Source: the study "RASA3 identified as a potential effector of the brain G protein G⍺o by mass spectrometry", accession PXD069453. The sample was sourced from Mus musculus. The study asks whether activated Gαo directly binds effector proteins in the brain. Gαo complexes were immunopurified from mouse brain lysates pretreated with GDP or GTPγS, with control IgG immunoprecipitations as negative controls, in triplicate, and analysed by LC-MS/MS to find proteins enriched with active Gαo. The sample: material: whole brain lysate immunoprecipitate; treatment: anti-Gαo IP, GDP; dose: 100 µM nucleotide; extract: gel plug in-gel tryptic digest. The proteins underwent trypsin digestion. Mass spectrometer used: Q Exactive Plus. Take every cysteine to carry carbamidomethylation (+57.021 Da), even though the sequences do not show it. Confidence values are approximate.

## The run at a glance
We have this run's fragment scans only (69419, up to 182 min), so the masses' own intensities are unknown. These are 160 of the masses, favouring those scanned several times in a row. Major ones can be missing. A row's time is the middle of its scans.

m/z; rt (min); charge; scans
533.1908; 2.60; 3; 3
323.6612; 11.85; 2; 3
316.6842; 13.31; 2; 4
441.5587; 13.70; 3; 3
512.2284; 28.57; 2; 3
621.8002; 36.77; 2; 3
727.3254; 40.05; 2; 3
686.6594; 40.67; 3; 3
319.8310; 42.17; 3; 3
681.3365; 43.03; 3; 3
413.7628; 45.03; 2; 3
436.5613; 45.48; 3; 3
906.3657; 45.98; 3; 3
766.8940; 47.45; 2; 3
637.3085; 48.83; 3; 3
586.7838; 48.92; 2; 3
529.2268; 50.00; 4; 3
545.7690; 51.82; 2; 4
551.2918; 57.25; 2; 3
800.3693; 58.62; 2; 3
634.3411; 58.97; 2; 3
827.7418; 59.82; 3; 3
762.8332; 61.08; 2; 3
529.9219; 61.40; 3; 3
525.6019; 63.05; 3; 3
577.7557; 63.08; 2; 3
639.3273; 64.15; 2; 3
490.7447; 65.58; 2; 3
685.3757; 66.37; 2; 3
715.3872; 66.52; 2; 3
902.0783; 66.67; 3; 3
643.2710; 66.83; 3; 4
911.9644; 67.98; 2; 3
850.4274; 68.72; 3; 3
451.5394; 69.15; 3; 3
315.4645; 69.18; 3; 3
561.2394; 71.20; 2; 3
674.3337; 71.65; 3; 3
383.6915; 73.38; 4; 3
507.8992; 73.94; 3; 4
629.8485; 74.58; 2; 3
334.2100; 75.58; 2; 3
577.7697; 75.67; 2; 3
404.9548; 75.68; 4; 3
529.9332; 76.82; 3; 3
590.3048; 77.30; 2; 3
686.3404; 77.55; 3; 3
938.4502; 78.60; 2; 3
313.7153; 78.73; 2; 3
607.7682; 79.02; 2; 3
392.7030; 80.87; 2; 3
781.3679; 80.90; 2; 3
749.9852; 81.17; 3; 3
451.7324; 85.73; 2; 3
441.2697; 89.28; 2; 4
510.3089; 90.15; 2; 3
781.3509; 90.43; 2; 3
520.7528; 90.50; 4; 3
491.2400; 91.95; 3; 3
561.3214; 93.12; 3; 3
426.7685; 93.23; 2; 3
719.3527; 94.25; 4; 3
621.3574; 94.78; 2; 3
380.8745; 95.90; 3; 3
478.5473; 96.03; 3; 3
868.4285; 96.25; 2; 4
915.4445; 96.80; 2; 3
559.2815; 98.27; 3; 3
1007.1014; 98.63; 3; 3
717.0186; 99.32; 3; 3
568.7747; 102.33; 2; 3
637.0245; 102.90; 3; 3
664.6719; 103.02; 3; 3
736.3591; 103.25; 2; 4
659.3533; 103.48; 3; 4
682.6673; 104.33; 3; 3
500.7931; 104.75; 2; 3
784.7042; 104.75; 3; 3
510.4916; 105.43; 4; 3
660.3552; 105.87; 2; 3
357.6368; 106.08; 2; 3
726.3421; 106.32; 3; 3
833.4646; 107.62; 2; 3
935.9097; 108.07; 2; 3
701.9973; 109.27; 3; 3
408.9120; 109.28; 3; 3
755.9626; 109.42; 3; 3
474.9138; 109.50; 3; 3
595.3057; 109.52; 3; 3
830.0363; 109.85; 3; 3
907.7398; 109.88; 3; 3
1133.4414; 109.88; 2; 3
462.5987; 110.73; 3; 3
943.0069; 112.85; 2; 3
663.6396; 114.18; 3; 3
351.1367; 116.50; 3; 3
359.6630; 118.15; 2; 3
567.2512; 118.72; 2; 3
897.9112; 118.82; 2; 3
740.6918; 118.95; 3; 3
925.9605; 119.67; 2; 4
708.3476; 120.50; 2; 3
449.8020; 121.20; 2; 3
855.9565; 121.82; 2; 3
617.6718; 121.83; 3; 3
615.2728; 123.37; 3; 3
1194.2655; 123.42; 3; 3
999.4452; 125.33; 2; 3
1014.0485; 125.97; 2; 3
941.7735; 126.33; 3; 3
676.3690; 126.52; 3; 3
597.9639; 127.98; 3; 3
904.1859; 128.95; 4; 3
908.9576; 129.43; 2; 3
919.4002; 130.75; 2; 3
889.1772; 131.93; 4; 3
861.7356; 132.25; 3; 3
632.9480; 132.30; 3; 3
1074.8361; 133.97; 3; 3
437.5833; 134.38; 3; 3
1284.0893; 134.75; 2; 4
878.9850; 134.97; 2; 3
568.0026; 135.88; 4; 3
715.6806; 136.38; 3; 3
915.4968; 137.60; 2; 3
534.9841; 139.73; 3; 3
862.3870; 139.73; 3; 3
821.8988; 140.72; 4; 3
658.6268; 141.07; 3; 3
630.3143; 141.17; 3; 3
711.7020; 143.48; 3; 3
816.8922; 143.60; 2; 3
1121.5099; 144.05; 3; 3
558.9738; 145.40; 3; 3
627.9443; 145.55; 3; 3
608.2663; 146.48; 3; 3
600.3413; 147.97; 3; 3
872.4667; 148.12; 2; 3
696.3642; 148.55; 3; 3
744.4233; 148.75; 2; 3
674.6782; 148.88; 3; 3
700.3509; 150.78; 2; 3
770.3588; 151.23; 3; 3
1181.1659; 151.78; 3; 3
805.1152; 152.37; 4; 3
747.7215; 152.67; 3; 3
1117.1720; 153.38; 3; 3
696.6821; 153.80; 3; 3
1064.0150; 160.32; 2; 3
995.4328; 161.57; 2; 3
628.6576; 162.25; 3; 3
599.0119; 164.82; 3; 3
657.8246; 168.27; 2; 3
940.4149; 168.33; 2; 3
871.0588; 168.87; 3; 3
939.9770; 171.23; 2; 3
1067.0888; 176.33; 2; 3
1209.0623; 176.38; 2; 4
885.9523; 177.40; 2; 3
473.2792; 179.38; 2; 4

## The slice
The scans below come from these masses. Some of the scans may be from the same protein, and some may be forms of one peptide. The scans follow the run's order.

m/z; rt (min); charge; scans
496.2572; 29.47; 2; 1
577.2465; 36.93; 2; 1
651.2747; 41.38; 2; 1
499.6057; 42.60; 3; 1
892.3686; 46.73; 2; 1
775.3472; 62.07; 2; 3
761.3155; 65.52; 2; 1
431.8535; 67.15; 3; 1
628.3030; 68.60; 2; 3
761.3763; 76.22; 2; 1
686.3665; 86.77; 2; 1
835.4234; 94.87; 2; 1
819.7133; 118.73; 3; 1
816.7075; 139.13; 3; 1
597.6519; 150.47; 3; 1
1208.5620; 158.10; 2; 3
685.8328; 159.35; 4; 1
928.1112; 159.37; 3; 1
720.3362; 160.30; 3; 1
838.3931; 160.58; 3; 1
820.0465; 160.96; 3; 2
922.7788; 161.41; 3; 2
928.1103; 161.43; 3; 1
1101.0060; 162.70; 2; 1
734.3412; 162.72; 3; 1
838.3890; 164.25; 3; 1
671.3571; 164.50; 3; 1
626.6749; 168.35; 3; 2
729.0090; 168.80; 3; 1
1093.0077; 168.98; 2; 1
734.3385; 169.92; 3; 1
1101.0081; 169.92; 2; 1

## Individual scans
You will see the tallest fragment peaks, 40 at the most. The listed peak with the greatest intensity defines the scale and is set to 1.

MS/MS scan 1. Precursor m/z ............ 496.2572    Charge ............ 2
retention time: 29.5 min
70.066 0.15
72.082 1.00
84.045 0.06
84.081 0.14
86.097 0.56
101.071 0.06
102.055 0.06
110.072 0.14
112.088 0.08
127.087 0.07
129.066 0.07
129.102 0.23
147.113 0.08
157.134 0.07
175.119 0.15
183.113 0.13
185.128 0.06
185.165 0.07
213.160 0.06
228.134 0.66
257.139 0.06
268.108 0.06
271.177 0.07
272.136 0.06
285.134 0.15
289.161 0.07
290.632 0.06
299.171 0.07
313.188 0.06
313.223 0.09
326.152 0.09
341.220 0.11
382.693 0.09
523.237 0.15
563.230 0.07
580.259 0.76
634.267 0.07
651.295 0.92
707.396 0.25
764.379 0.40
Match: AGVLAGHD[-18.0106]NR
Posterior probability: 90%
Competing matches: none close
Protein: Guanine nucleotide-binding protein G(I)/G(S)/G(T) subunit beta-2 (Gnb2, P62880) (or a close relative)
Annotated peaks: 175.119 [y(1)+], 289.161 [y(2)+], 523.237 [y(4)+], 580.259 [y(5)+], 290.632 [y(5)++], 651.295 [y(6)+], 326.152 [y(6)++], 764.379 [y(7)+], 382.693 [y(7)++], 129.066 [b(2)+], 228.134 [b(3)+], 341.220 [b(4)+], 272.136 [y(2)-NH3+], 563.230 [y(5)-NH3+], 634.267 [y(6)-NH3+], 101.071 [a(2)+], 313.223 [a(4)+], 157.134 [int LA-CO], 185.128 [int LA], 185.165 [int VL-CO], 213.160 [int VL], 72.082 [Imm-V], 86.097 [Imm-L/I], 110.072 [Imm-H], 112.088 [Imm-R-NH3]

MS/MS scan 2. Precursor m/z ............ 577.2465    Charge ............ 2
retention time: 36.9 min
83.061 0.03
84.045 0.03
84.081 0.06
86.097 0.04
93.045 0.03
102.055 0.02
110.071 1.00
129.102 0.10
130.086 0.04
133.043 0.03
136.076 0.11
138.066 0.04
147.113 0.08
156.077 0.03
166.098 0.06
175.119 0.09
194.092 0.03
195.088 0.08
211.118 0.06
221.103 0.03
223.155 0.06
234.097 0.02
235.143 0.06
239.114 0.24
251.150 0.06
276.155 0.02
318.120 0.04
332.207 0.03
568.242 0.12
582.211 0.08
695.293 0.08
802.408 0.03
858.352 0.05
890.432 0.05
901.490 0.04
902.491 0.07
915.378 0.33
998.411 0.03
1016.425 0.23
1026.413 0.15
Match: HTGYLSCCR
Posterior probability: 99%
Competing matches: none close
Protein: Guanine nucleotide-binding protein G(I)/G(S)/G(T) subunit beta-2 (Gnb2, P62880) (or a close relative)
Annotated peaks: 175.119 [y(1)+], 582.211 [y(4)+], 695.293 [y(5)+], 858.352 [y(6)+], 915.378 [y(7)+], 1016.425 [y(8)+], 239.114 [b(2)+], 318.120 [y(2)-NH3+], 998.411 [y(8)-H2O+], 221.103 [b(2)-H2O+], 211.118 [a(2)+], 568.242 [p-H2O++], 86.097 [Imm-L/I], 110.071 [Imm-H], 133.043 [Imm-C(cam)], 136.076 [Imm-Y]

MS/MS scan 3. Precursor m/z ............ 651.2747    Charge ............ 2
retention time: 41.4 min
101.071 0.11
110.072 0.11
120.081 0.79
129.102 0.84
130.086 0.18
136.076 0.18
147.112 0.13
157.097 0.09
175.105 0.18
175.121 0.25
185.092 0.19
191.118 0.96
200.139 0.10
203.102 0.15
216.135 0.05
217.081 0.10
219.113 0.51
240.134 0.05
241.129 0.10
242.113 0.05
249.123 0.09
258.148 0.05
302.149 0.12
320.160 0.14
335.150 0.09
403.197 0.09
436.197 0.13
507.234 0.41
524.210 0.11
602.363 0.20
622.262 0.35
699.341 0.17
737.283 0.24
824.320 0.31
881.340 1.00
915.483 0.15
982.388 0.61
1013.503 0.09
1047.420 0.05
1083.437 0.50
Match: AFTTGSDDATCR
Posterior probability: 99%
Competing matches: none close
Protein: Guanine nucleotide-binding protein G(I)/G(S)/G(T) subunit beta-2 (Gnb2, P62880)
Annotated peaks: 175.121 [y(1)+], 335.150 [y(2)+], 436.197 [y(3)+], 507.234 [y(4)+], 622.262 [y(5)+], 737.283 [y(6)+], 824.320 [y(7)+], 881.340 [y(8)+], 982.388 [y(9)+], 1083.437 [y(10)+], 219.113 [b(2)+], 320.160 [b(3)+], 302.149 [b(3)-H2O+], 403.197 [b(4)-H2O+], 191.118 [a(2)+], 185.092 [int TT-H2O], 203.102 [int TT], 249.123 [int FT], 120.081 [Imm-F]

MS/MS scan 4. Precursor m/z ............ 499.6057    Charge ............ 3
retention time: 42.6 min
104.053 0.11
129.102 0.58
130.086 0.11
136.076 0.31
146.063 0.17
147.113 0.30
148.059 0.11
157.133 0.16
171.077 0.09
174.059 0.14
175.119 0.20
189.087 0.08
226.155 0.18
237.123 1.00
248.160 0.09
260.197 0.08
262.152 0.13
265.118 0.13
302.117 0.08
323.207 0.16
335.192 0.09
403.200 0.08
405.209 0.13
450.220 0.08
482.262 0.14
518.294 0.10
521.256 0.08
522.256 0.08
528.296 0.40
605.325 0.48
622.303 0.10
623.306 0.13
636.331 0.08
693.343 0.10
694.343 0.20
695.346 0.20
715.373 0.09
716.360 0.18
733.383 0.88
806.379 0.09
Match: TDPKPPKPSLSSSR
Posterior probability: 90%
Competing matches: none close
Protein: Guanylate cyclase soluble subunit alpha-2 (Gucy1a2, F8VQK3)
Annotated peaks: 175.119 [y(1)+], 262.152 [y(2)+], 733.383 [y(7)+], 528.296 [y(10)++], 636.331 [b(6)+], 715.373 [y(7)-H2O+], 716.360 [y(7)-NH3+], 522.256 [b(5)-NH3+], 189.087 [a(2)+], 323.207 [int PKP]

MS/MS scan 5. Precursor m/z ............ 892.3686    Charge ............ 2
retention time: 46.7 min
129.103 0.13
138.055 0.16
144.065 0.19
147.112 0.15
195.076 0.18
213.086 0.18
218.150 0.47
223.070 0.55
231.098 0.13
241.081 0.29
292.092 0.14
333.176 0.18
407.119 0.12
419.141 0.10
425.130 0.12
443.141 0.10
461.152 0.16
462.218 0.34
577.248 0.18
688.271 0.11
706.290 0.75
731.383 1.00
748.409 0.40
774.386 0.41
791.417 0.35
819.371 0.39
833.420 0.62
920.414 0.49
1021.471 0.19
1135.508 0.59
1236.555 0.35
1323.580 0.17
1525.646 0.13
Match: not identified

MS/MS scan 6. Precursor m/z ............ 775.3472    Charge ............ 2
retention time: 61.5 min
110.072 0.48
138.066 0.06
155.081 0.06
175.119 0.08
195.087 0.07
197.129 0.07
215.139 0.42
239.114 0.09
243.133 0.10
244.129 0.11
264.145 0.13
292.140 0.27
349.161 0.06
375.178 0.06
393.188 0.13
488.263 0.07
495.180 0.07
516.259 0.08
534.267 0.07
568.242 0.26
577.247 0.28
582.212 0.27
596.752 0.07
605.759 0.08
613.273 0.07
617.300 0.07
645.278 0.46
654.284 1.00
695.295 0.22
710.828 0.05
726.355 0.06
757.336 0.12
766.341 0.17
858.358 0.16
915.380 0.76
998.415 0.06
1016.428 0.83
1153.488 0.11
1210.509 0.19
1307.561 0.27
Against scan 2, the neutral mass is about 396.20 Da heavier. The peaks in common include that scan's y(1)+, y(4)+, y(5)+, y(6)+, y(7)+ and y(8)+.
Match: ELPGHTGYLSCCR
Posterior probability: 99%
Competing matches: none close
Protein: Guanine nucleotide-binding protein G(I)/G(S)/G(T) subunit beta-2 (Gnb2, P62880) (or a close relative)
Annotated peaks: 175.119 [y(1)+], 495.180 [y(3)+], 582.212 [y(4)+], 695.295 [y(5)+], 858.358 [y(6)+], 915.380 [y(7)+], 1016.428 [y(8)+], 1153.488 [y(9)+], 577.247 [y(9)++], 1210.509 [y(10)+], 605.759 [y(10)++], 1307.561 [y(11)+], 654.284 [y(11)++], 710.828 [y(12)++], 243.133 [b(2)+], 534.267 [b(5)+], 998.415 [y(8)-H2O+], 568.242 [y(9)-H2O++], 596.752 [y(10)-H2O++], 645.278 [y(11)-H2O++], 516.259 [b(5)-H2O+], 617.300 [b(6)-H2O+], 215.139 [a(2)+], 766.341 [p-H2O++], 155.081 [int PG], 195.087 [int GH], 239.114 [int HT], 292.140 [int PGH], 393.188 [int PGHT], 613.273 [int PGHTGY], 110.072 [Imm-H]

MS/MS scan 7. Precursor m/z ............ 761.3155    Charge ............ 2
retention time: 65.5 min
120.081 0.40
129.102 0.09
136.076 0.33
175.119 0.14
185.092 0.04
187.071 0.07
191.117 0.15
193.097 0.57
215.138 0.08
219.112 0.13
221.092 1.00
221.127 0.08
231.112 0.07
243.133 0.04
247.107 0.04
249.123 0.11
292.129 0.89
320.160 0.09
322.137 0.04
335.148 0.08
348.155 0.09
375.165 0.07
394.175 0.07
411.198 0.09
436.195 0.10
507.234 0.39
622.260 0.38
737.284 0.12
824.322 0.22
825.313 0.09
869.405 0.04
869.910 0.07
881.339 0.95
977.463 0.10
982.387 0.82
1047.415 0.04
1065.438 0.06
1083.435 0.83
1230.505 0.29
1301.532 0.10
Compared with scan 3, this peptide measures about 220.08 Da heavier. Recurring here: scan 3's y(3)+, y(4)+, y(5)+, y(6)+, y(7)+, y(8)+, y(9)+ and y(10)+.
Match: GYAFTTGSDDATCR
Posterior probability: 99%
Competing matches: none close
Protein: Guanine nucleotide-binding protein G(I)/G(S)/G(T) subunit beta-2 (Gnb2, P62880)
Annotated peaks: 175.119 [y(1)+], 335.148 [y(2)+], 436.195 [y(3)+], 507.234 [y(4)+], 622.260 [y(5)+], 737.284 [y(6)+], 824.322 [y(7)+], 881.339 [y(8)+], 982.387 [y(9)+], 1083.435 [y(10)+], 1230.505 [y(11)+], 1301.532 [y(12)+], 221.092 [b(2)+], 292.129 [b(3)+], 193.097 [a(2)+], 187.071 [int DA], 191.117 [int AF-CO], 219.112 [int AF], 221.127 [int FT-CO], 231.112 [int FT-H2O], 249.123 [int FT], 320.160 [int AFT], 120.081 [Imm-F], 136.076 [Imm-Y]

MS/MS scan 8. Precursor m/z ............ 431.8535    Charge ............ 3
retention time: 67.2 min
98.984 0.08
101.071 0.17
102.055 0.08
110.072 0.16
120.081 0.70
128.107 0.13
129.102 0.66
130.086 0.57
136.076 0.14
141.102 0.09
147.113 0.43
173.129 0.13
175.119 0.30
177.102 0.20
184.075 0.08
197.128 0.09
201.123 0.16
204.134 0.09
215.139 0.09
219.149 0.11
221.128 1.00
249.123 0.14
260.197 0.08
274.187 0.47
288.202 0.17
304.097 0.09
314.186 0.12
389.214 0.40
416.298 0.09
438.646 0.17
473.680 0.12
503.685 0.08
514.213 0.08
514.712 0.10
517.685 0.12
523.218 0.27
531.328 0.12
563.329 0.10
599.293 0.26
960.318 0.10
Match: TFVSGACDASIK + a calcium ion in place of two protons (+37.947 Da) (site open)
Posterior probability: 40%
Competing matches: another sequence or form - 60%
Protein: Guanine nucleotide-binding protein G(I)/G(S)/G(T) subunit beta-2 (Gnb2, P62880), if the peptide is right
Annotated peaks: 147.113 [y(1)+], 260.197 [y(2)+], 473.680 [y(9)++], 523.218 [y(10)++], 249.123 [b(2)+], 129.102 [y(1)-H2O+], 130.086 [y(1)-NH3+], 201.123 [y(4)-NH3++], 514.213 [y(10)-H2O++], 221.128 [a(2)+], 120.081 [Imm-F], 514.712 [y(10)-H2O++ isotope]

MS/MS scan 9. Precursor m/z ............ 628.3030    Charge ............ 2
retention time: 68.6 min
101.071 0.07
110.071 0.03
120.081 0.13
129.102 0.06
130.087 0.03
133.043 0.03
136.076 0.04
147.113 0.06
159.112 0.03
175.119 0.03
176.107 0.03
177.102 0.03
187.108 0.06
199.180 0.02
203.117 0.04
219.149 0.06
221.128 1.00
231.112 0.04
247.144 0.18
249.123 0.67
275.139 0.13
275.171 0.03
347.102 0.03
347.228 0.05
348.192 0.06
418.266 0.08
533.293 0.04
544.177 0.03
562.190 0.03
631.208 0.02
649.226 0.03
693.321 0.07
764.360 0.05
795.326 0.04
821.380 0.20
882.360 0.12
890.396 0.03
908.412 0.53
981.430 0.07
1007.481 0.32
Match: TFVSGACDASIK
Posterior probability: 99%
Competing matches: none close
Protein: Guanine nucleotide-binding protein G(I)/G(S)/G(T) subunit beta-2 (Gnb2, P62880)
Annotated peaks: 147.113 [y(1)+], 347.228 [y(3)+], 418.266 [y(4)+], 533.293 [y(5)+], 693.321 [y(6)+], 764.360 [y(7)+], 821.380 [y(8)+], 908.412 [y(9)+], 1007.481 [y(10)+], 249.123 [b(2)+], 348.192 [b(3)+], 129.102 [y(1)-H2O+], 130.087 [y(1)-NH3+], 890.396 [y(9)-H2O+], 231.112 [b(2)-H2O+], 221.128 [a(2)+], 159.112 [int VS-CO], 187.108 [int VS], 219.149 [int FV-CO], 247.144 [int FV], 347.102 [int ACD], 120.081 [Imm-F], 133.043 [Imm-C(cam)]

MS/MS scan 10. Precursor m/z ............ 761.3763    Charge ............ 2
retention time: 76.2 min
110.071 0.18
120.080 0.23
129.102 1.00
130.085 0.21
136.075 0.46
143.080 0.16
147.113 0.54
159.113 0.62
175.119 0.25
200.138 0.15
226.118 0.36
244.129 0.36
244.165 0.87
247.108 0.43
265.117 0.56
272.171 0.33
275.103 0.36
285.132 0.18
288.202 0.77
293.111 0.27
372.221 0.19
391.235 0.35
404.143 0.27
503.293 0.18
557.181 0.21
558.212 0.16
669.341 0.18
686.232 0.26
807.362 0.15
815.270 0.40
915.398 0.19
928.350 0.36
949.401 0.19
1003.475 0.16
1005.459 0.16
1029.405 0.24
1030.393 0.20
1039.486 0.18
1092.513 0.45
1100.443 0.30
Match: SVDKSDEELQFPK
Posterior probability: 90%
Competing matches: none close
Protein: Protein spire homolog 1 (Spire1, Q52KF3)
Annotated peaks: 147.113 [y(1)+], 244.165 [y(2)+], 391.235 [y(3)+], 1092.513 [y(9)+], 1003.475 [b(9)+], 129.102 [y(1)-H2O+], 130.085 [y(1)-NH3+], 159.113 [a(2)+], 120.080 [Imm-F]

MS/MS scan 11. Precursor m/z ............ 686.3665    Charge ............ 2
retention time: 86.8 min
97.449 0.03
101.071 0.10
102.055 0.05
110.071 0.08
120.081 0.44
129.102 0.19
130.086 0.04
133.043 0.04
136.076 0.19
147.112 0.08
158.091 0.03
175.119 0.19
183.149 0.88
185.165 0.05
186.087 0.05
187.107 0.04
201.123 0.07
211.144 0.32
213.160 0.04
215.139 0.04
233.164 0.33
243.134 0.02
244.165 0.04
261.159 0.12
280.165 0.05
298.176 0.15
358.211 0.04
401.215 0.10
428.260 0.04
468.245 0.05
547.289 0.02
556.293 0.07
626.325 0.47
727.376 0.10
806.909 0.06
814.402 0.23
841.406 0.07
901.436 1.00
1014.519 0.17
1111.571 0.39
Match: FLPISSTPQPER
Posterior probability: 99%
Competing matches: none close
Protein: Protein spire homolog 1 (Spire1, Q52KF3)
Annotated peaks: 175.119 [y(1)+], 401.215 [y(3)+], 626.325 [y(5)+], 727.376 [y(6)+], 814.402 [y(7)+], 901.436 [y(8)+], 1014.519 [y(9)+], 1111.571 [y(10)+], 556.293 [y(10)++], 261.159 [b(2)+], 358.211 [b(3)+], 158.091 [y(1)-NH3+], 547.289 [y(10)-H2O++], 233.164 [a(2)+], 183.149 [int LP-CO], 201.123 [int IS], 211.144 [int LP], 280.165 [int PIS-H2O], 298.176 [int PIS], 101.071 [Imm-Q], 102.055 [Imm-E], 120.081 [Imm-F]

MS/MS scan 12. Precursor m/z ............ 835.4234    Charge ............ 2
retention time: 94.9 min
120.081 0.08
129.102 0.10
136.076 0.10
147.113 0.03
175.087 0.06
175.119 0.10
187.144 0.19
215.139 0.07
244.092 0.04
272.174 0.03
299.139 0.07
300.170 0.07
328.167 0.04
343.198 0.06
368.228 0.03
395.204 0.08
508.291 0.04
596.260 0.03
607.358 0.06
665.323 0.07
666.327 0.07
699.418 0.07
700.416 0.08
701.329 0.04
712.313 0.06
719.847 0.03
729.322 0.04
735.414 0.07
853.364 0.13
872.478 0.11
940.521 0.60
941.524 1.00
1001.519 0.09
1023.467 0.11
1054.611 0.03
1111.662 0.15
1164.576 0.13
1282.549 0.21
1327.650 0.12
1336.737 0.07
Match: TLQYYEHQVIGYR
Posterior probability: 99%
Competing matches: none close
Protein: Guanylate cyclase soluble subunit alpha-2 (Gucy1a2, F8VQK3)
Annotated peaks: 175.119 [y(1)+], 395.204 [y(3)+], 508.291 [y(4)+], 607.358 [y(5)+], 735.414 [y(6)+], 872.478 [y(7)+], 1001.519 [y(8)+], 1164.576 [y(9)+], 1327.650 [y(10)+], 215.139 [b(2)+], 343.198 [b(3)+], 719.847 [y(11)-NH3++], 187.144 [a(2)+], 136.076 [Imm-Y]

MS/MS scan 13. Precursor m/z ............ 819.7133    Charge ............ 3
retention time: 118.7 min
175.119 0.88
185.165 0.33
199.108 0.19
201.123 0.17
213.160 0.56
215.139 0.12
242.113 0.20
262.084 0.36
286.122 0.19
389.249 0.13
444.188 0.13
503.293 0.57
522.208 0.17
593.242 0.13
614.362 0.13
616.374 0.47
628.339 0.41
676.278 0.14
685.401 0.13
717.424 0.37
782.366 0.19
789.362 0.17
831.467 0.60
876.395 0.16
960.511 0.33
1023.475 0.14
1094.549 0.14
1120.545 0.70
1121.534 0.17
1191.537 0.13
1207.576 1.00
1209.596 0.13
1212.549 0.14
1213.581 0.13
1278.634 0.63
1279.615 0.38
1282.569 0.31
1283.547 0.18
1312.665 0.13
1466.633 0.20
Match: TCM[+15.9949]IATISPGMASCENTLNTLR
Posterior probability: 99%
Competing matches: none close
Protein: Kinesin-like protein KIF2A (Kif2a, P28740)
Annotated peaks: 175.119 [y(1)+], 389.249 [y(3)+], 503.293 [y(4)+], 616.374 [y(5)+], 717.424 [y(6)+], 831.467 [y(7)+], 960.511 [y(8)+], 1120.545 [y(9)+], 1207.576 [y(10)+], 782.366 [y(14)++], 262.084 [b(2)+], 522.208 [b(4)+], 593.242 [b(5)+], 676.278 [b(6)-H2O+], 789.362 [b(7)-H2O+], 876.395 [b(8)-H2O+], 201.123 [int IS], 215.139 [int TI], 242.113 [int SPG], 286.122 [int PGM], 444.188 [int PGMAS]

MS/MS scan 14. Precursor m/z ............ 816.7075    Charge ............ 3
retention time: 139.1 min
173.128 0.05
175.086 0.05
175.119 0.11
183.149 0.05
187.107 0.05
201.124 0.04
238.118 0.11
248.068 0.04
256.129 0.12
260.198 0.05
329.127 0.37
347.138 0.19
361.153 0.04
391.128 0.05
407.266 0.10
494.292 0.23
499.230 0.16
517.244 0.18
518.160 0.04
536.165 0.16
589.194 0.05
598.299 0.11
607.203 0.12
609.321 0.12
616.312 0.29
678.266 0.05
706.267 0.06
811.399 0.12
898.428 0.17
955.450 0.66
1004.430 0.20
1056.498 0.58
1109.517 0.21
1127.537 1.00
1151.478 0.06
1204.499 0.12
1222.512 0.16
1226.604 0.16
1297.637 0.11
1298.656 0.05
Match: VSCLGVTDDGM[+15.9949]AVATGSW[+15.9949]DSFLK
Posterior probability: 90%
Competing matches: none close
Protein: Guanine nucleotide-binding protein G(I)/G(S)/G(T) subunit beta-2 (Gnb2, P62880) (or a close relative)
Annotated peaks: 260.198 [y(2)+], 407.266 [y(3)+], 494.292 [y(4)+], 609.321 [y(5)+], 811.399 [y(6)+], 898.428 [y(7)+], 955.450 [y(8)+], 1056.498 [y(9)+], 1127.537 [y(10)+], 1226.604 [y(11)+], 1297.637 [y(12)+], 187.107 [b(2)+], 347.138 [b(3)+], 517.244 [b(5)+], 616.312 [b(6)+], 1004.430 [b(10)+], 1151.478 [b(11)+], 1222.512 [b(12)+], 1109.517 [y(10)-H2O+], 329.127 [b(3)-H2O+], 499.230 [b(5)-H2O+], 598.299 [b(6)-H2O+], 1204.499 [b(12)-H2O+], 173.128 [int VT-CO], 201.124 [int VT], 248.068 [int SC], 361.153 [int SCL], 391.128 [int DGM[+15.9949]A]

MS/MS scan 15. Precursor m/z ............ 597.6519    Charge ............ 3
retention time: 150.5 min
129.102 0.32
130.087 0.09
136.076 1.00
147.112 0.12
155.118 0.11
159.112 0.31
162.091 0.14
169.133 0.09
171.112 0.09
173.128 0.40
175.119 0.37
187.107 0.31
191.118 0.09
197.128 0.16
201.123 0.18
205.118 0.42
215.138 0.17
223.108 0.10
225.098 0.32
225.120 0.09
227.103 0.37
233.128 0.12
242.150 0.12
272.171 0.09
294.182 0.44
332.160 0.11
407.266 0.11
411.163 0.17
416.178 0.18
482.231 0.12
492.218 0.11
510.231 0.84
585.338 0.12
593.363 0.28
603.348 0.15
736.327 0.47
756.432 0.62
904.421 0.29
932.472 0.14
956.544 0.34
Match: SHGEVPEVSIYSVIFK
Posterior probability: 99%
Competing matches: none close
Protein: Astrotactin-2 (Astn2, Q80Z10)
Annotated peaks: 147.112 [y(1)+], 294.182 [y(2)+], 407.266 [y(3)+], 593.363 [y(5)+], 756.432 [y(6)+], 956.544 [y(8)+], 225.098 [b(2)+], 411.163 [b(4)+], 510.231 [b(5)+], 736.327 [b(7)+], 129.102 [y(1)-H2O+], 130.087 [y(1)-NH3+], 492.218 [b(5)-H2O+], 904.421 [b(9)-H2O+], 159.112 [int VS-CO], 169.133 [int VP-CO], 173.128 [int SI-CO], 187.107 [int VS], 197.128 [int VP], 201.123 [int SI], 227.103 [int PE], 136.076 [Imm-Y]

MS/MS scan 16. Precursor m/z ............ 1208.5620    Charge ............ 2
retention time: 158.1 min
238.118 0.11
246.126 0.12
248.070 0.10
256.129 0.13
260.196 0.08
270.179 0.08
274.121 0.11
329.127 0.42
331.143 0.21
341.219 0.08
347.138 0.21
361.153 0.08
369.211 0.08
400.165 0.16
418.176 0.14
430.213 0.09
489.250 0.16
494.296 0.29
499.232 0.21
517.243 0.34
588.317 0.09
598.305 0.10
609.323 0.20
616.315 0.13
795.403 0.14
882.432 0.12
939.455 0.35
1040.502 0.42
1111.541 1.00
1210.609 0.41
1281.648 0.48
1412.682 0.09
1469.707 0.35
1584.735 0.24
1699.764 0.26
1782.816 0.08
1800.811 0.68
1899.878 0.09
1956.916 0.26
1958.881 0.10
Against scan 14, this peptide measures about 31.99 Da lighter. Recurring here: that scan's b(3)+, b(5)+, b(6)+, y(2)+, y(4)+ and y(5)+.
Match: VSCLGVTDDGMAVATGSWDSFLK
Posterior probability: 99%
Competing matches: none close
Protein: Guanine nucleotide-binding protein G(I)/G(S)/G(T) subunit beta-2 (Gnb2, P62880) (or a close relative)
Annotated peaks: 260.196 [y(2)+], 494.296 [y(4)+], 609.323 [y(5)+], 795.403 [y(6)+], 882.432 [y(7)+], 939.455 [y(8)+], 1040.502 [y(9)+], 1111.541 [y(10)+], 1210.609 [y(11)+], 1281.648 [y(12)+], 1412.682 [y(13)+], 1469.707 [y(14)+], 1584.735 [y(15)+], 1699.764 [y(16)+], 1800.811 [y(17)+], 1899.878 [y(18)+], 347.138 [b(3)+], 517.243 [b(5)+], 616.315 [b(6)+], 329.127 [b(3)-H2O+], 499.232 [b(5)-H2O+], 598.305 [b(6)-H2O+], 489.250 [a(5)+], 588.317 [a(6)+], 246.126 [int CL-CO], 248.070 [int SC], 270.179 [int LGV], 274.121 [int CL], 331.143 [int CLG], 361.153 [int SCL], 418.176 [int SCLG], 430.213 [int CLGV]

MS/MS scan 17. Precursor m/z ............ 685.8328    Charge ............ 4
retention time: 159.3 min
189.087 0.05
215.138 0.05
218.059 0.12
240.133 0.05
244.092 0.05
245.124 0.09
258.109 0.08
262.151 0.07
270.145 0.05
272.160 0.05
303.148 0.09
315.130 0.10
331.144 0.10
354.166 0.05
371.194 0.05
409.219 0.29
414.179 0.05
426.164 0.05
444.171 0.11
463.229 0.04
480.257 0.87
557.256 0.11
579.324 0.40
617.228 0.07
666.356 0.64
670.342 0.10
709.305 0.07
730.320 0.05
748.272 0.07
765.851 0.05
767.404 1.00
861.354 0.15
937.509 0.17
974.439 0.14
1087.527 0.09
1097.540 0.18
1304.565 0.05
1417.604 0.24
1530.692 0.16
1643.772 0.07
Match: ADQELLMYSHDNIICGITSVAFSR
Posterior probability: 99%
Competing matches: none close
Protein: Guanine nucleotide-binding protein G(I)/G(S)/G(T) subunit beta-2 (Gnb2, P62880)
Annotated peaks: 262.151 [y(2)+], 409.219 [y(3)+], 480.257 [y(4)+], 579.324 [y(5)+], 666.356 [y(6)+], 767.404 [y(7)+], 937.509 [y(9)+], 1097.540 [y(10)+], 315.130 [b(3)+], 444.171 [b(4)+], 557.256 [b(5)+], 670.342 [b(6)+], 1417.604 [b(12)+], 709.305 [b(12)++], 1530.692 [b(13)+], 765.851 [b(13)++], 1643.772 [b(14)+], 245.124 [y(2)-NH3+], 463.229 [y(4)-NH3+], 426.164 [b(4)-H2O+], 189.087 [int TS], 215.138 [int IT], 218.059 [int CG], 244.092 [int DQ], 258.109 [int QE], 272.160 [int GIT], 331.144 [int ICG], 371.194 [int QEL]

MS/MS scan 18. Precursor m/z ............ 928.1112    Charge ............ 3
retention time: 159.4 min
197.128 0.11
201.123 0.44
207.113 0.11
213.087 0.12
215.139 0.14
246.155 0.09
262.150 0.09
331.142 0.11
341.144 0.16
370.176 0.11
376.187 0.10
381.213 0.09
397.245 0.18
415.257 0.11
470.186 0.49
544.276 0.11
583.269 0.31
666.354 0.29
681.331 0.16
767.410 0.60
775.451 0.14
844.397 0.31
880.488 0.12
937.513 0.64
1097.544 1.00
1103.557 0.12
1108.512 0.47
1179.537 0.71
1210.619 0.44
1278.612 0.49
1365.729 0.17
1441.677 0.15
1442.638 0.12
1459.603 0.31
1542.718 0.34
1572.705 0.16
Compared with scan 17, this peptide measures about 42.01 Da heavier. The peaks in common include that scan's y(2)+, y(6)+, y(7)+, y(9)+ and y(10)+. Moved by the same mass: scan 17's b(12)+ to 1459.603, b(13)+ to 1572.705.
Match: [+26.0157]-ADQELLM[+15.9949]YSHDNIICGITSVAFSR
Posterior probability: 85%
Competing matches: another sequence or form - 15%
Protein: Guanine nucleotide-binding protein G(I)/G(S)/G(T) subunit beta-2 (Gnb2, P62880)
Annotated peaks: 262.150 [y(2)+], 666.354 [y(6)+], 767.410 [y(7)+], 880.488 [y(8)+], 937.513 [y(9)+], 1097.544 [y(10)+], 1210.619 [y(11)+], 213.087 [b(2)+], 341.144 [b(3)+], 470.186 [b(4)+], 583.269 [b(5)+], 1459.603 [b(12)+], 1572.705 [b(13)+], 197.128 [int IT-H2O], 215.139 [int IT], 331.142 [int ICG]

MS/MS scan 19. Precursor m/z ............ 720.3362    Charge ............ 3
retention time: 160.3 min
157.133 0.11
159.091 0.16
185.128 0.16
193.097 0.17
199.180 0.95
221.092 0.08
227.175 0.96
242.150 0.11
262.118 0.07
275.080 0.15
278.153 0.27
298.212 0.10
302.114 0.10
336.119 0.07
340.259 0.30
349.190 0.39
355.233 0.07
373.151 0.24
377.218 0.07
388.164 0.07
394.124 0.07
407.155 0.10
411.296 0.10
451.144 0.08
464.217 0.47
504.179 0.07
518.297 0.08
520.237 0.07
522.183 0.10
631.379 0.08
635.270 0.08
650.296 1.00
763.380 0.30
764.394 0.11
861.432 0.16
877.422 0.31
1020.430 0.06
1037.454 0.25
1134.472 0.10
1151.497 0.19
Match: LLLAGYDDFNCNIWDAMK
Posterior probability: 99%
Competing matches: none close
Protein: Guanine nucleotide-binding protein G(I)/G(S)/G(T) subunit beta-2 (Gnb2, P62880)
Annotated peaks: 278.153 [y(2)+], 349.190 [y(3)+], 464.217 [y(4)+], 650.296 [y(5)+], 763.380 [y(6)+], 877.422 [y(7)+], 1037.454 [y(8)+], 1151.497 [y(9)+], 227.175 [b(2)+], 340.259 [b(3)+], 411.296 [b(4)+], 631.379 [b(6)+], 861.432 [b(8)+], 1020.430 [y(8)-NH3+], 1134.472 [y(9)-NH3+], 199.180 [a(2)+], 157.133 [int LA-CO], 185.128 [int LA], 193.097 [int GY-CO], 221.092 [int GY], 242.150 [int LAG], 262.118 [int FN], 275.080 [int NC], 298.212 [int LLA], 302.114 [int WD], 336.119 [int GYD], 355.233 [int LLAG], 373.151 [int WDA], 388.164 [int CNI], 394.124 [int YDD], 407.155 [int AGYD], 451.144 [int GYDD], 159.091 [Imm-W]

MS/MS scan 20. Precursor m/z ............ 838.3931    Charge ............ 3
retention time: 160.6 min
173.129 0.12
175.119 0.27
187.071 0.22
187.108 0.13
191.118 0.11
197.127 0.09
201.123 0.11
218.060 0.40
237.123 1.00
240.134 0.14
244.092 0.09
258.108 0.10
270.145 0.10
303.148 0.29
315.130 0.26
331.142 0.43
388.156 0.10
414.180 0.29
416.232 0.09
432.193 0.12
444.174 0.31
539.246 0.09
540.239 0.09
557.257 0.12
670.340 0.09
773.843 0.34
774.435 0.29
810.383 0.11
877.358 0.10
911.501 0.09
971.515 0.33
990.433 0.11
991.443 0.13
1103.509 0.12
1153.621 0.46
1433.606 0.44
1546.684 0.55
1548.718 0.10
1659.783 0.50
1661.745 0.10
Compared with scan 17, the neutral mass is about 227.14 Da lighter. The peaks in common include that scan's b(3)+, b(4)+, b(5)+ and b(6)+.
Match: ADQELLM[+15.9949]YSHDNIICGITSVAF
Posterior probability: 85%
Competing matches: another sequence or form - 15%
Protein: Guanine nucleotide-binding protein G(I)/G(S)/G(T) subunit beta-2 (Gnb2, P62880)
Annotated peaks: 237.123 [y(2)+], 187.071 [b(2)+], 315.130 [b(3)+], 444.174 [b(4)+], 557.257 [b(5)+], 670.340 [b(6)+], 1433.606 [b(12)+], 1546.684 [b(13)+], 773.843 [b(13)++], 1659.783 [b(14)+], 539.246 [b(5)-H2O+], 187.108 [int SV], 218.060 [int CG], 244.092 [int DQ], 258.108 [int QE], 331.142 [int ICG], 432.193 [int CGIT]

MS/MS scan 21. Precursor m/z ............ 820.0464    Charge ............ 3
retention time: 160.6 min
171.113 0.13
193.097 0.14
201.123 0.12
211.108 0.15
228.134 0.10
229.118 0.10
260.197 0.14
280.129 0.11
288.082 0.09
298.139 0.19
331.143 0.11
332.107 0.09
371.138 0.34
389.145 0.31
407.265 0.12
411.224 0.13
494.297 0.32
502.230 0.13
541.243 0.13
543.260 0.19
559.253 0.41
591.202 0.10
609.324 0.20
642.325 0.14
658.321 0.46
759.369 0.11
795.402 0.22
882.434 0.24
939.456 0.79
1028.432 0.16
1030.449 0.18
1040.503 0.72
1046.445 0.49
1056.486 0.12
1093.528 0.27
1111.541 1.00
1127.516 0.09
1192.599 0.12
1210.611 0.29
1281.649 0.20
Relative to scan 16, this peptide measures about 42.01 Da heavier. Shared peaks include scan 16's y(5)+, y(6)+, y(7)+, y(8)+, y(9)+, y(10)+, y(11)+ and y(12)+. Moved by the same mass: scan 16's b(3)+ to 389.145, b(5)+ to 559.253, b(6)+ to 658.321.
Match: [+42.0106]-VSCLGVTDDGMAVATGSWDSFLK
Posterior probability: 90%
Competing matches: none close
Protein: Guanine nucleotide-binding protein G(I)/G(S)/G(T) subunit beta-2 (Gnb2, P62880) (or a close relative)
Annotated peaks: 260.197 [y(2)+], 407.265 [y(3)+], 494.297 [y(4)+], 609.324 [y(5)+], 795.402 [y(6)+], 882.434 [y(7)+], 939.456 [y(8)+], 1040.503 [y(9)+], 1111.541 [y(10)+], 1210.611 [y(11)+], 1281.649 [y(12)+], 229.118 [b(2)+], 389.145 [b(3)+], 502.230 [b(4)+], 559.253 [b(5)+], 658.321 [b(6)+], 759.369 [b(7)+], 1046.445 [b(10)+], 1093.528 [y(10)-H2O+], 1192.599 [y(11)-H2O+], 211.108 [b(2)-H2O+], 371.138 [b(3)-H2O+], 541.243 [b(5)-H2O+], 1028.432 [b(10)-H2O+], 201.123 [a(2)+], 171.113 [int LG], 288.082 [int DDG], 331.143 [int CLG], 332.107 [int TDD]

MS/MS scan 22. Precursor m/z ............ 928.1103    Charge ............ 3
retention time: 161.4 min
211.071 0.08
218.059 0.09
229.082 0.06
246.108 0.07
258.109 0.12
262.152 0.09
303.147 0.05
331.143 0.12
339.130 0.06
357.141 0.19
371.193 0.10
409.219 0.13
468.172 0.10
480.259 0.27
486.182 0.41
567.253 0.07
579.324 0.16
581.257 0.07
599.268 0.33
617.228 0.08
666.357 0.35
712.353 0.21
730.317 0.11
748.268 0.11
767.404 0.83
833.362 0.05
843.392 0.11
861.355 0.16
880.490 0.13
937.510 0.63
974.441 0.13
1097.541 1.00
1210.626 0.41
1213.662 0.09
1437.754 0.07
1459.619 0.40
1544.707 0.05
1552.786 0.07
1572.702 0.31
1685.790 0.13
Compared with scan 17, the neutral mass is about 42.01 Da heavier. Recurring here: that scan's y(2)+, y(3)+, y(4)+, y(5)+, y(6)+, y(7)+, y(9)+ and y(10)+. Shifted by that mass: scan 17's b(3)+ to 357.141, b(4)+ to 486.182, b(5)+ to 599.268, b(6)+ to 712.353, b(12)+ to 1459.619.
Match: [+42.0106]-ADQELLMYSHDNIICGITSVAFSR
Posterior probability: 70%
Competing matches: another sequence or form - 30%
Protein: Guanine nucleotide-binding protein G(I)/G(S)/G(T) subunit beta-2 (Gnb2, P62880), if the peptide is right
Annotated peaks: 262.152 [y(2)+], 409.219 [y(3)+], 480.259 [y(4)+], 579.324 [y(5)+], 666.357 [y(6)+], 767.404 [y(7)+], 880.490 [y(8)+], 937.510 [y(9)+], 1097.541 [y(10)+], 1210.626 [y(11)+], 1437.754 [y(13)+], 1552.786 [y(14)+], 229.082 [b(2)+], 357.141 [b(3)+], 486.182 [b(4)+], 599.268 [b(5)+], 712.353 [b(6)+], 843.392 [b(7)+], 1459.619 [b(12)+], 730.317 [b(12)++], 1572.702 [b(13)+], 1685.790 [b(14)+], 211.071 [b(2)-H2O+], 339.130 [b(3)-H2O+], 468.172 [b(4)-H2O+], 581.257 [b(5)-H2O+], 1544.707 [a(13)+], 218.059 [int CG], 258.109 [int QE], 331.143 [int ICG], 371.193 [int QEL]

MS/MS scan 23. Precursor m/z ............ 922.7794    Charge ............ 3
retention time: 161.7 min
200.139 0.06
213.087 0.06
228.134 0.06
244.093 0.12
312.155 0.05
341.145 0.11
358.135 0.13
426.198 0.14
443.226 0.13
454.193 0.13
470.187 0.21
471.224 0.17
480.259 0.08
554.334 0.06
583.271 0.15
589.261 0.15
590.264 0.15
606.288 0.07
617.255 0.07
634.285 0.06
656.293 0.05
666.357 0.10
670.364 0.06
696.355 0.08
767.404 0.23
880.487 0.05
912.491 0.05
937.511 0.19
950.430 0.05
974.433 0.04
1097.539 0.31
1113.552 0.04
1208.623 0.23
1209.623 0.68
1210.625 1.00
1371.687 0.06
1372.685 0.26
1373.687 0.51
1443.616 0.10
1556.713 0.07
Compared with scan 18, the neutral mass is about 16.00 Da lighter. Shared peaks include that scan's b(4)+, b(5)+, y(6)+, y(7)+, y(8)+, y(9)+, y(10)+ and y(11)+. Shifted by that mass: scan 18's b(12)+ to 1443.616, b(13)+ to 1556.713.
Match: [+26.0157]-ADQELLMYSHDNIICGITSVAFSR
Posterior probability: 85%
Competing matches: another sequence or form - 15%
Protein: Guanine nucleotide-binding protein G(I)/G(S)/G(T) subunit beta-2 (Gnb2, P62880)
Annotated peaks: 480.259 [y(4)+], 666.357 [y(6)+], 767.404 [y(7)+], 880.487 [y(8)+], 937.511 [y(9)+], 1097.539 [y(10)+], 1210.625 [y(11)+], 213.087 [b(2)+], 341.145 [b(3)+], 470.187 [b(4)+], 583.271 [b(5)+], 696.355 [b(6)+], 1443.616 [b(12)+], 1556.713 [b(13)+], 656.293 [b(11)-H2O++], 200.139 [int NI-CO], 228.134 [int NI], 244.093 [int DQ]

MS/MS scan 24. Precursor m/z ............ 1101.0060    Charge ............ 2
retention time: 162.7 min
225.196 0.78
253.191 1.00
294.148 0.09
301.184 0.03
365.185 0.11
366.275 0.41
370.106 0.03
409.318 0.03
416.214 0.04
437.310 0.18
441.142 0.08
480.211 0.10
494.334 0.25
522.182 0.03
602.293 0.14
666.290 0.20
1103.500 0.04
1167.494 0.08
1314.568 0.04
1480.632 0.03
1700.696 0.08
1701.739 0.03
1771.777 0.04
Match: [+26.0157]-LLLAGYDDFNCNIWDAM[+15.9949]K
Posterior probability: 90%
Competing matches: none close
Protein: Guanine nucleotide-binding protein G(I)/G(S)/G(T) subunit beta-2 (Gnb2, P62880)
Annotated peaks: 294.148 [y(2)+], 365.185 [y(3)+], 480.211 [y(4)+], 666.290 [y(5)+], 1167.494 [y(9)+], 1314.568 [y(10)+], 253.191 [b(2)+], 366.275 [b(3)+], 437.310 [b(4)+], 494.334 [b(5)+], 301.184 [y(3)-CH4SO+], 416.214 [y(4)-CH4SO+], 602.293 [y(5)-CH4SO+], 1103.500 [y(9)-CH4SO+], 1700.696 [y(14)-CH4SO+], 225.196 [a(2)+], 409.318 [a(4)+]

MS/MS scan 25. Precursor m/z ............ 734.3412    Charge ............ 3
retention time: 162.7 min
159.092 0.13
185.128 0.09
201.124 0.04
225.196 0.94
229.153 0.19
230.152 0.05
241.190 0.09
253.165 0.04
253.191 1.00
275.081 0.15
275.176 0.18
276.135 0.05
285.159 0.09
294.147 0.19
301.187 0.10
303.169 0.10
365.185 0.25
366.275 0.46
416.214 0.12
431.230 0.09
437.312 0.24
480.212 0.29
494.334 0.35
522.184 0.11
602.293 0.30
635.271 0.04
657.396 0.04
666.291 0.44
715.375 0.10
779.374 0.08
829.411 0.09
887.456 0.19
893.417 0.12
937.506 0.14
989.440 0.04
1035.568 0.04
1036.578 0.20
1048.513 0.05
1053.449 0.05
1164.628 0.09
Same neutral mass as scan 24, in a different charge state and at about the same time. The peaks in common include scan 24's b(2)+, b(3)+, b(4)+, b(5)+, y(2)+, y(3)+, y(4)+ and y(5)+.
Match: [+26.0157]-LLLAGYDDFNCNIWDAM[+15.9949]K
Posterior probability: 90%
Competing matches: none close
Protein: Guanine nucleotide-binding protein G(I)/G(S)/G(T) subunit beta-2 (Gnb2, P62880)
Annotated peaks: 294.147 [y(2)+], 365.185 [y(3)+], 480.212 [y(4)+], 666.291 [y(5)+], 779.374 [y(6)+], 893.417 [y(7)+], 1053.449 [y(8)+], 253.191 [b(2)+], 366.275 [b(3)+], 437.312 [b(4)+], 494.334 [b(5)+], 657.396 [b(6)+], 887.456 [b(8)+], 230.152 [y(2)-CH4SO+], 276.135 [y(2)-H2O+], 301.187 [y(3)-CH4SO+], 416.214 [y(4)-CH4SO+], 602.293 [y(5)-CH4SO+], 715.375 [y(6)-CH4SO+], 225.196 [a(2)+], 185.128 [int LA], 275.081 [int NC], 159.092 [Imm-W]

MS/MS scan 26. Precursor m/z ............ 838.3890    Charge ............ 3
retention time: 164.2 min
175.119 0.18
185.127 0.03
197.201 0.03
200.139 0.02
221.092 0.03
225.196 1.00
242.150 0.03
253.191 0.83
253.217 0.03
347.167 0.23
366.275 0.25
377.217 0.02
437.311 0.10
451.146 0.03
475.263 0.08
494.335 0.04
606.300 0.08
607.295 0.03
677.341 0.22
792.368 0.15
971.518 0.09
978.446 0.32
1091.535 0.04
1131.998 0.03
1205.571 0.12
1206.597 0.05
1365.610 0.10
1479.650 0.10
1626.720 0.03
Compared with scan 25, the neutral mass is about 312.14 Da heavier. Recurring here: that scan's b(2)+, b(3)+, b(4)+ and b(5)+. Moved by the same mass: scan 25's y(2)+ to 606.300 (y(5)+ here), y(3)+ to 677.341 (y(6)+ here), y(4)+ to 792.368 (y(7)+ here), y(5)+ to 978.446 (y(8)+ here), y(6)+ to 1091.535 (y(9)+ here).
Match: [+26.0157]-LLLAGYDDFNCNIWDAMKGDR
Posterior probability: 90%
Competing matches: none close
Protein: Guanine nucleotide-binding protein G(I)/G(S)/G(T) subunit beta-2 (Gnb2, P62880)
Annotated peaks: 175.119 [y(1)+], 347.167 [y(3)+], 475.263 [y(4)+], 606.300 [y(5)+], 677.341 [y(6)+], 792.368 [y(7)+], 978.446 [y(8)+], 1091.535 [y(9)+], 1205.571 [y(10)+], 1365.610 [y(11)+], 1479.650 [y(12)+], 1626.720 [y(13)+], 253.191 [b(2)+], 366.275 [b(3)+], 437.311 [b(4)+], 494.335 [b(5)+], 225.196 [a(2)+], 185.127 [int LA], 221.092 [int GY], 242.150 [int LAG], 451.146 [int GYDD]

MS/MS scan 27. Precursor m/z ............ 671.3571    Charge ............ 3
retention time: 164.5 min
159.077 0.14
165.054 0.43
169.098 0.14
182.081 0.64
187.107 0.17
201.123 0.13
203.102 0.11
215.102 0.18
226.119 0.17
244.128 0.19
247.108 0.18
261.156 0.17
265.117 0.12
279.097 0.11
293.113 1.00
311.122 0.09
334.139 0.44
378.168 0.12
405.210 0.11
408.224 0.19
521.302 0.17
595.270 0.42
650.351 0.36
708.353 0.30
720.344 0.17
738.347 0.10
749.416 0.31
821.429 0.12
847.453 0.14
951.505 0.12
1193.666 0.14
Match: VDYVDKVLETTVEIFNK
Posterior probability: 99%
Competing matches: none close
Protein: Vacuolar protein sorting-associated protein 35 (Vps35, Q9EQH3)
Annotated peaks: 261.156 [y(2)+], 408.224 [y(3)+], 521.302 [y(4)+], 650.351 [y(5)+], 749.416 [y(6)+], 951.505 [y(8)+], 215.102 [b(2)+], 378.168 [b(3)+], 720.344 [b(6)+], 244.128 [y(2)-NH3+], 187.107 [a(2)+]

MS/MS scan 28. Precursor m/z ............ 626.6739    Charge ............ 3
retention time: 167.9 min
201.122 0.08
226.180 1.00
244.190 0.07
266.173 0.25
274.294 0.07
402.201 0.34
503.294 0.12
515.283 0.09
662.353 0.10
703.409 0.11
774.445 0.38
Match: [+26.0157]-LFDIFSQQVATVIQSR
Posterior probability: 40%
Competing matches: another sequence or form - 60%
Protein: Vacuolar protein sorting-associated protein 35 (Vps35, Q9EQH3), if the peptide is right
Annotated peaks: 503.294 [y(4)+], 703.409 [y(6)+], 774.445 [y(7)+], 402.201 [b(3)+], 515.283 [b(4)+], 662.353 [b(5)+], 201.122 [int TV]

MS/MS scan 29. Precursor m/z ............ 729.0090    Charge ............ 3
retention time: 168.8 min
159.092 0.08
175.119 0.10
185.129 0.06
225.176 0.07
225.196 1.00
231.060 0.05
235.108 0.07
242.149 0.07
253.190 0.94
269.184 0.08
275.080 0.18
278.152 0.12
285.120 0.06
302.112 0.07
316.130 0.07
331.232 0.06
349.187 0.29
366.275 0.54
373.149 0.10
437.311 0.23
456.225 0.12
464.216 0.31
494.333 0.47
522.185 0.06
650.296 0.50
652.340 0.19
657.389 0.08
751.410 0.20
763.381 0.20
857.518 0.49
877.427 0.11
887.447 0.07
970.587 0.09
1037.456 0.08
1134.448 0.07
Against scan 24, this peptide measures about 15.99 Da lighter. Recurring here: scan 24's b(2)+, b(3)+, b(4)+ and b(5)+. Moved by the same mass: scan 24's y(2)+ to 278.152, y(3)+ to 349.187, y(4)+ to 464.216, y(5)+ to 650.296.
Match: [+26.0157]-LLLAGYDDFNCNIWDAMK
Posterior probability: 90%
Competing matches: none close
Protein: Guanine nucleotide-binding protein G(I)/G(S)/G(T) subunit beta-2 (Gnb2, P62880)
Annotated peaks: 278.152 [y(2)+], 349.187 [y(3)+], 464.216 [y(4)+], 650.296 [y(5)+], 763.381 [y(6)+], 877.427 [y(7)+], 1037.456 [y(8)+], 253.190 [b(2)+], 366.275 [b(3)+], 437.311 [b(4)+], 494.333 [b(5)+], 657.389 [b(6)+], 887.447 [b(8)+], 225.196 [a(2)+], 185.129 [int LA], 231.060 [int DD], 242.149 [int LAG], 275.080 [int NC], 302.112 [int WD], 373.149 [int WDA], 159.092 [Imm-W]

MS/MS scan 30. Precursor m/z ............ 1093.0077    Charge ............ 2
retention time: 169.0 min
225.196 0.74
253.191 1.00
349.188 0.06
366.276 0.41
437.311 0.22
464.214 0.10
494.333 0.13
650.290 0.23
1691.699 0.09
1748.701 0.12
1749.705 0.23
Match: [+26.0157]-LLLAGYDDFNCNIWDAMK
Posterior probability: 40%
Competing matches: another sequence or form - 60%
Protein: Guanine nucleotide-binding protein G(I)/G(S)/G(T) subunit beta-2 (Gnb2, P62880), if the peptide is right
Annotated peaks: 349.188 [y(3)+], 464.214 [y(4)+], 650.290 [y(5)+], 1691.699 [y(13)+], 1748.701 [y(14)+], 253.191 [b(2)+], 366.276 [b(3)+], 437.311 [b(4)+], 494.333 [b(5)+], 225.196 [a(2)+], 1749.705 [y(14)+ isotope]

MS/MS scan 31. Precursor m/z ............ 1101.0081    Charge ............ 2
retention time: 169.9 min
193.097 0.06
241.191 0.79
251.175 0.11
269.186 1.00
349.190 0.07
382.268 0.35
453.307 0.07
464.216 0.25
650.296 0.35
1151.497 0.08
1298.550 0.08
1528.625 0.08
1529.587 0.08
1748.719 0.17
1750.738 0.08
Against scan 19, the neutral mass is about 42.01 Da heavier. Shared peaks include scan 19's y(3)+, y(4)+, y(5)+ and y(9)+. Shifted by that mass: that scan's b(2)+ to 269.186, b(3)+ to 382.268, b(4)+ to 453.307.
Match: [+42.0106]-LLLAGYDDFNCNIWDAMK
Posterior probability: 85%
Competing matches: another sequence or form - 15%
Protein: Guanine nucleotide-binding protein G(I)/G(S)/G(T) subunit beta-2 (Gnb2, P62880)
Annotated peaks: 349.190 [y(3)+], 464.216 [y(4)+], 650.296 [y(5)+], 1151.497 [y(9)+], 1528.625 [y(12)+], 1748.719 [y(14)+], 269.186 [b(2)+], 382.268 [b(3)+], 453.307 [b(4)+], 251.175 [b(2)-H2O+], 241.191 [a(2)+]

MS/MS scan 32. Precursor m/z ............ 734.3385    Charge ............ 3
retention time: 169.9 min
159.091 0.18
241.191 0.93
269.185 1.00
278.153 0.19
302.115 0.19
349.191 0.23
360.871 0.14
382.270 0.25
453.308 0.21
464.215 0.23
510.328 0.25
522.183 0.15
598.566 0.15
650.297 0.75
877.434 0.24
Same neutral mass as scan 31, at another charge and at about the same time. Shared peaks include that scan's b(2)+, b(3)+, b(4)+, y(3)+, y(4)+ and y(5)+.
Match: [+42.0106]-LLLAGYDDFNCNIWDAMK
Posterior probability: 90%
Competing matches: none close
Protein: Guanine nucleotide-binding protein G(I)/G(S)/G(T) subunit beta-2 (Gnb2, P62880)
Annotated peaks: 278.153 [y(2)+], 349.191 [y(3)+], 464.215 [y(4)+], 650.297 [y(5)+], 877.434 [y(7)+], 269.185 [b(2)+], 382.270 [b(3)+], 453.308 [b(4)+], 510.328 [b(5)+], 241.191 [a(2)+], 302.115 [int WD], 159.091 [Imm-W]

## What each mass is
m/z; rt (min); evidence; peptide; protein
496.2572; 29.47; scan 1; AGVLAGHD[-18.0106]NR; Gnb2 (or a close relative)
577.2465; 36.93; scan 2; HTGYLSCCR; Gnb2 (or a close relative)
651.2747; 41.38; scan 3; AFTTGSDDATCR; Gnb2
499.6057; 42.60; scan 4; TDPKPPKPSLSSSR; Gucy1a2
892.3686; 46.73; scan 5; not assigned; -
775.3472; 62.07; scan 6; ELPGHTGYLSCCR; Gnb2 (or a close relative)
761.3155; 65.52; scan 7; GYAFTTGSDDATCR; Gnb2
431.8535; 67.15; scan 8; TFVSGACDASIK plus a calcium ion in place of two protons (+37.947 Da), site not determined (only a guess); Gnb2, if the peptide is right
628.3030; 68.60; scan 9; TFVSGACDASIK; Gnb2
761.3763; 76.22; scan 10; SVDKSDEELQFPK; Spire1
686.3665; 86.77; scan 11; FLPISSTPQPER; Spire1
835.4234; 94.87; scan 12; TLQYYEHQVIGYR; Gucy1a2
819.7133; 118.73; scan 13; TCM[+15.9949]IATISPGMASCENTLNTLR; Kif2a
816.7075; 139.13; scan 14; VSCLGVTDDGM[+15.9949]AVATGSW[+15.9949]DSFLK; Gnb2 (or a close relative)
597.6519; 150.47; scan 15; SHGEVPEVSIYSVIFK; Astn2
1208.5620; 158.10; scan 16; VSCLGVTDDGMAVATGSWDSFLK; Gnb2 (or a close relative)
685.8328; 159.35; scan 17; ADQELLMYSHDNIICGITSVAFSR; Gnb2
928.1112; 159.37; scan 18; [+26.0157]-ADQELLM[+15.9949]YSHDNIICGITSVAFSR; Gnb2
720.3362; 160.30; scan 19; LLLAGYDDFNCNIWDAMK; Gnb2
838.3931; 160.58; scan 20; ADQELLM[+15.9949]YSHDNIICGITSVAF; Gnb2
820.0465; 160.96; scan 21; [+42.0106]-VSCLGVTDDGMAVATGSWDSFLK; Gnb2 (or a close relative)
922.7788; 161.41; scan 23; [+26.0157]-ADQELLMYSHDNIICGITSVAFSR; Gnb2
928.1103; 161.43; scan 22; [+42.0106]-ADQELLMYSHDNIICGITSVAFSR (uncertain); Gnb2, if the peptide is right
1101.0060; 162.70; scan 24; [+26.0157]-LLLAGYDDFNCNIWDAM[+15.9949]K; Gnb2
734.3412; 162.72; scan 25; [+26.0157]-LLLAGYDDFNCNIWDAM[+15.9949]K; Gnb2
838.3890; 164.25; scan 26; [+26.0157]-LLLAGYDDFNCNIWDAMKGDR; Gnb2
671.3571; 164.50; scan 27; VDYVDKVLETTVEIFNK; Vps35
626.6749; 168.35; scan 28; [+26.0157]-LFDIFSQQVATVIQSR (only a guess); Vps35, if the peptide is right
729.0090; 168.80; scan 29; [+26.0157]-LLLAGYDDFNCNIWDAMK; Gnb2
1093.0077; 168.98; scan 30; [+26.0157]-LLLAGYDDFNCNIWDAMK (only a guess); Gnb2, if the peptide is right
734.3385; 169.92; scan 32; [+42.0106]-LLLAGYDDFNCNIWDAMK; Gnb2
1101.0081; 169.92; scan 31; [+42.0106]-LLLAGYDDFNCNIWDAMK; Gnb2

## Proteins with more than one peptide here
- Scans 1, 2, 3, 6, 7, 9, 14, 16, 17, 18, 19, 20, 21, 23, 24, 25, 26, 29, 31 and 32: 11 peptides of Guanine nucleotide-binding protein G(I)/G(S)/G(T) subunit beta-2 (Gnb2, P62880). These scans cover residues 138-150, 198-209, 238-251, 257-280 and 284-337 of its 340 residues. 4 of the peptides could also come from a close relative. Scans 8, 22 and 30 may belong here too.
- Scans 4 and 12: 2 peptides of Guanylate cyclase soluble subunit alpha-2 (Gucy1a2, F8VQK3). These scans cover residues 110-122 and 699-712 of its 730 residues.
- Scans 10 and 11: 2 peptides of Protein spire homolog 1 (Spire1, Q52KF3). These scans cover residues 345-356 and 520-532 of its 598 residues.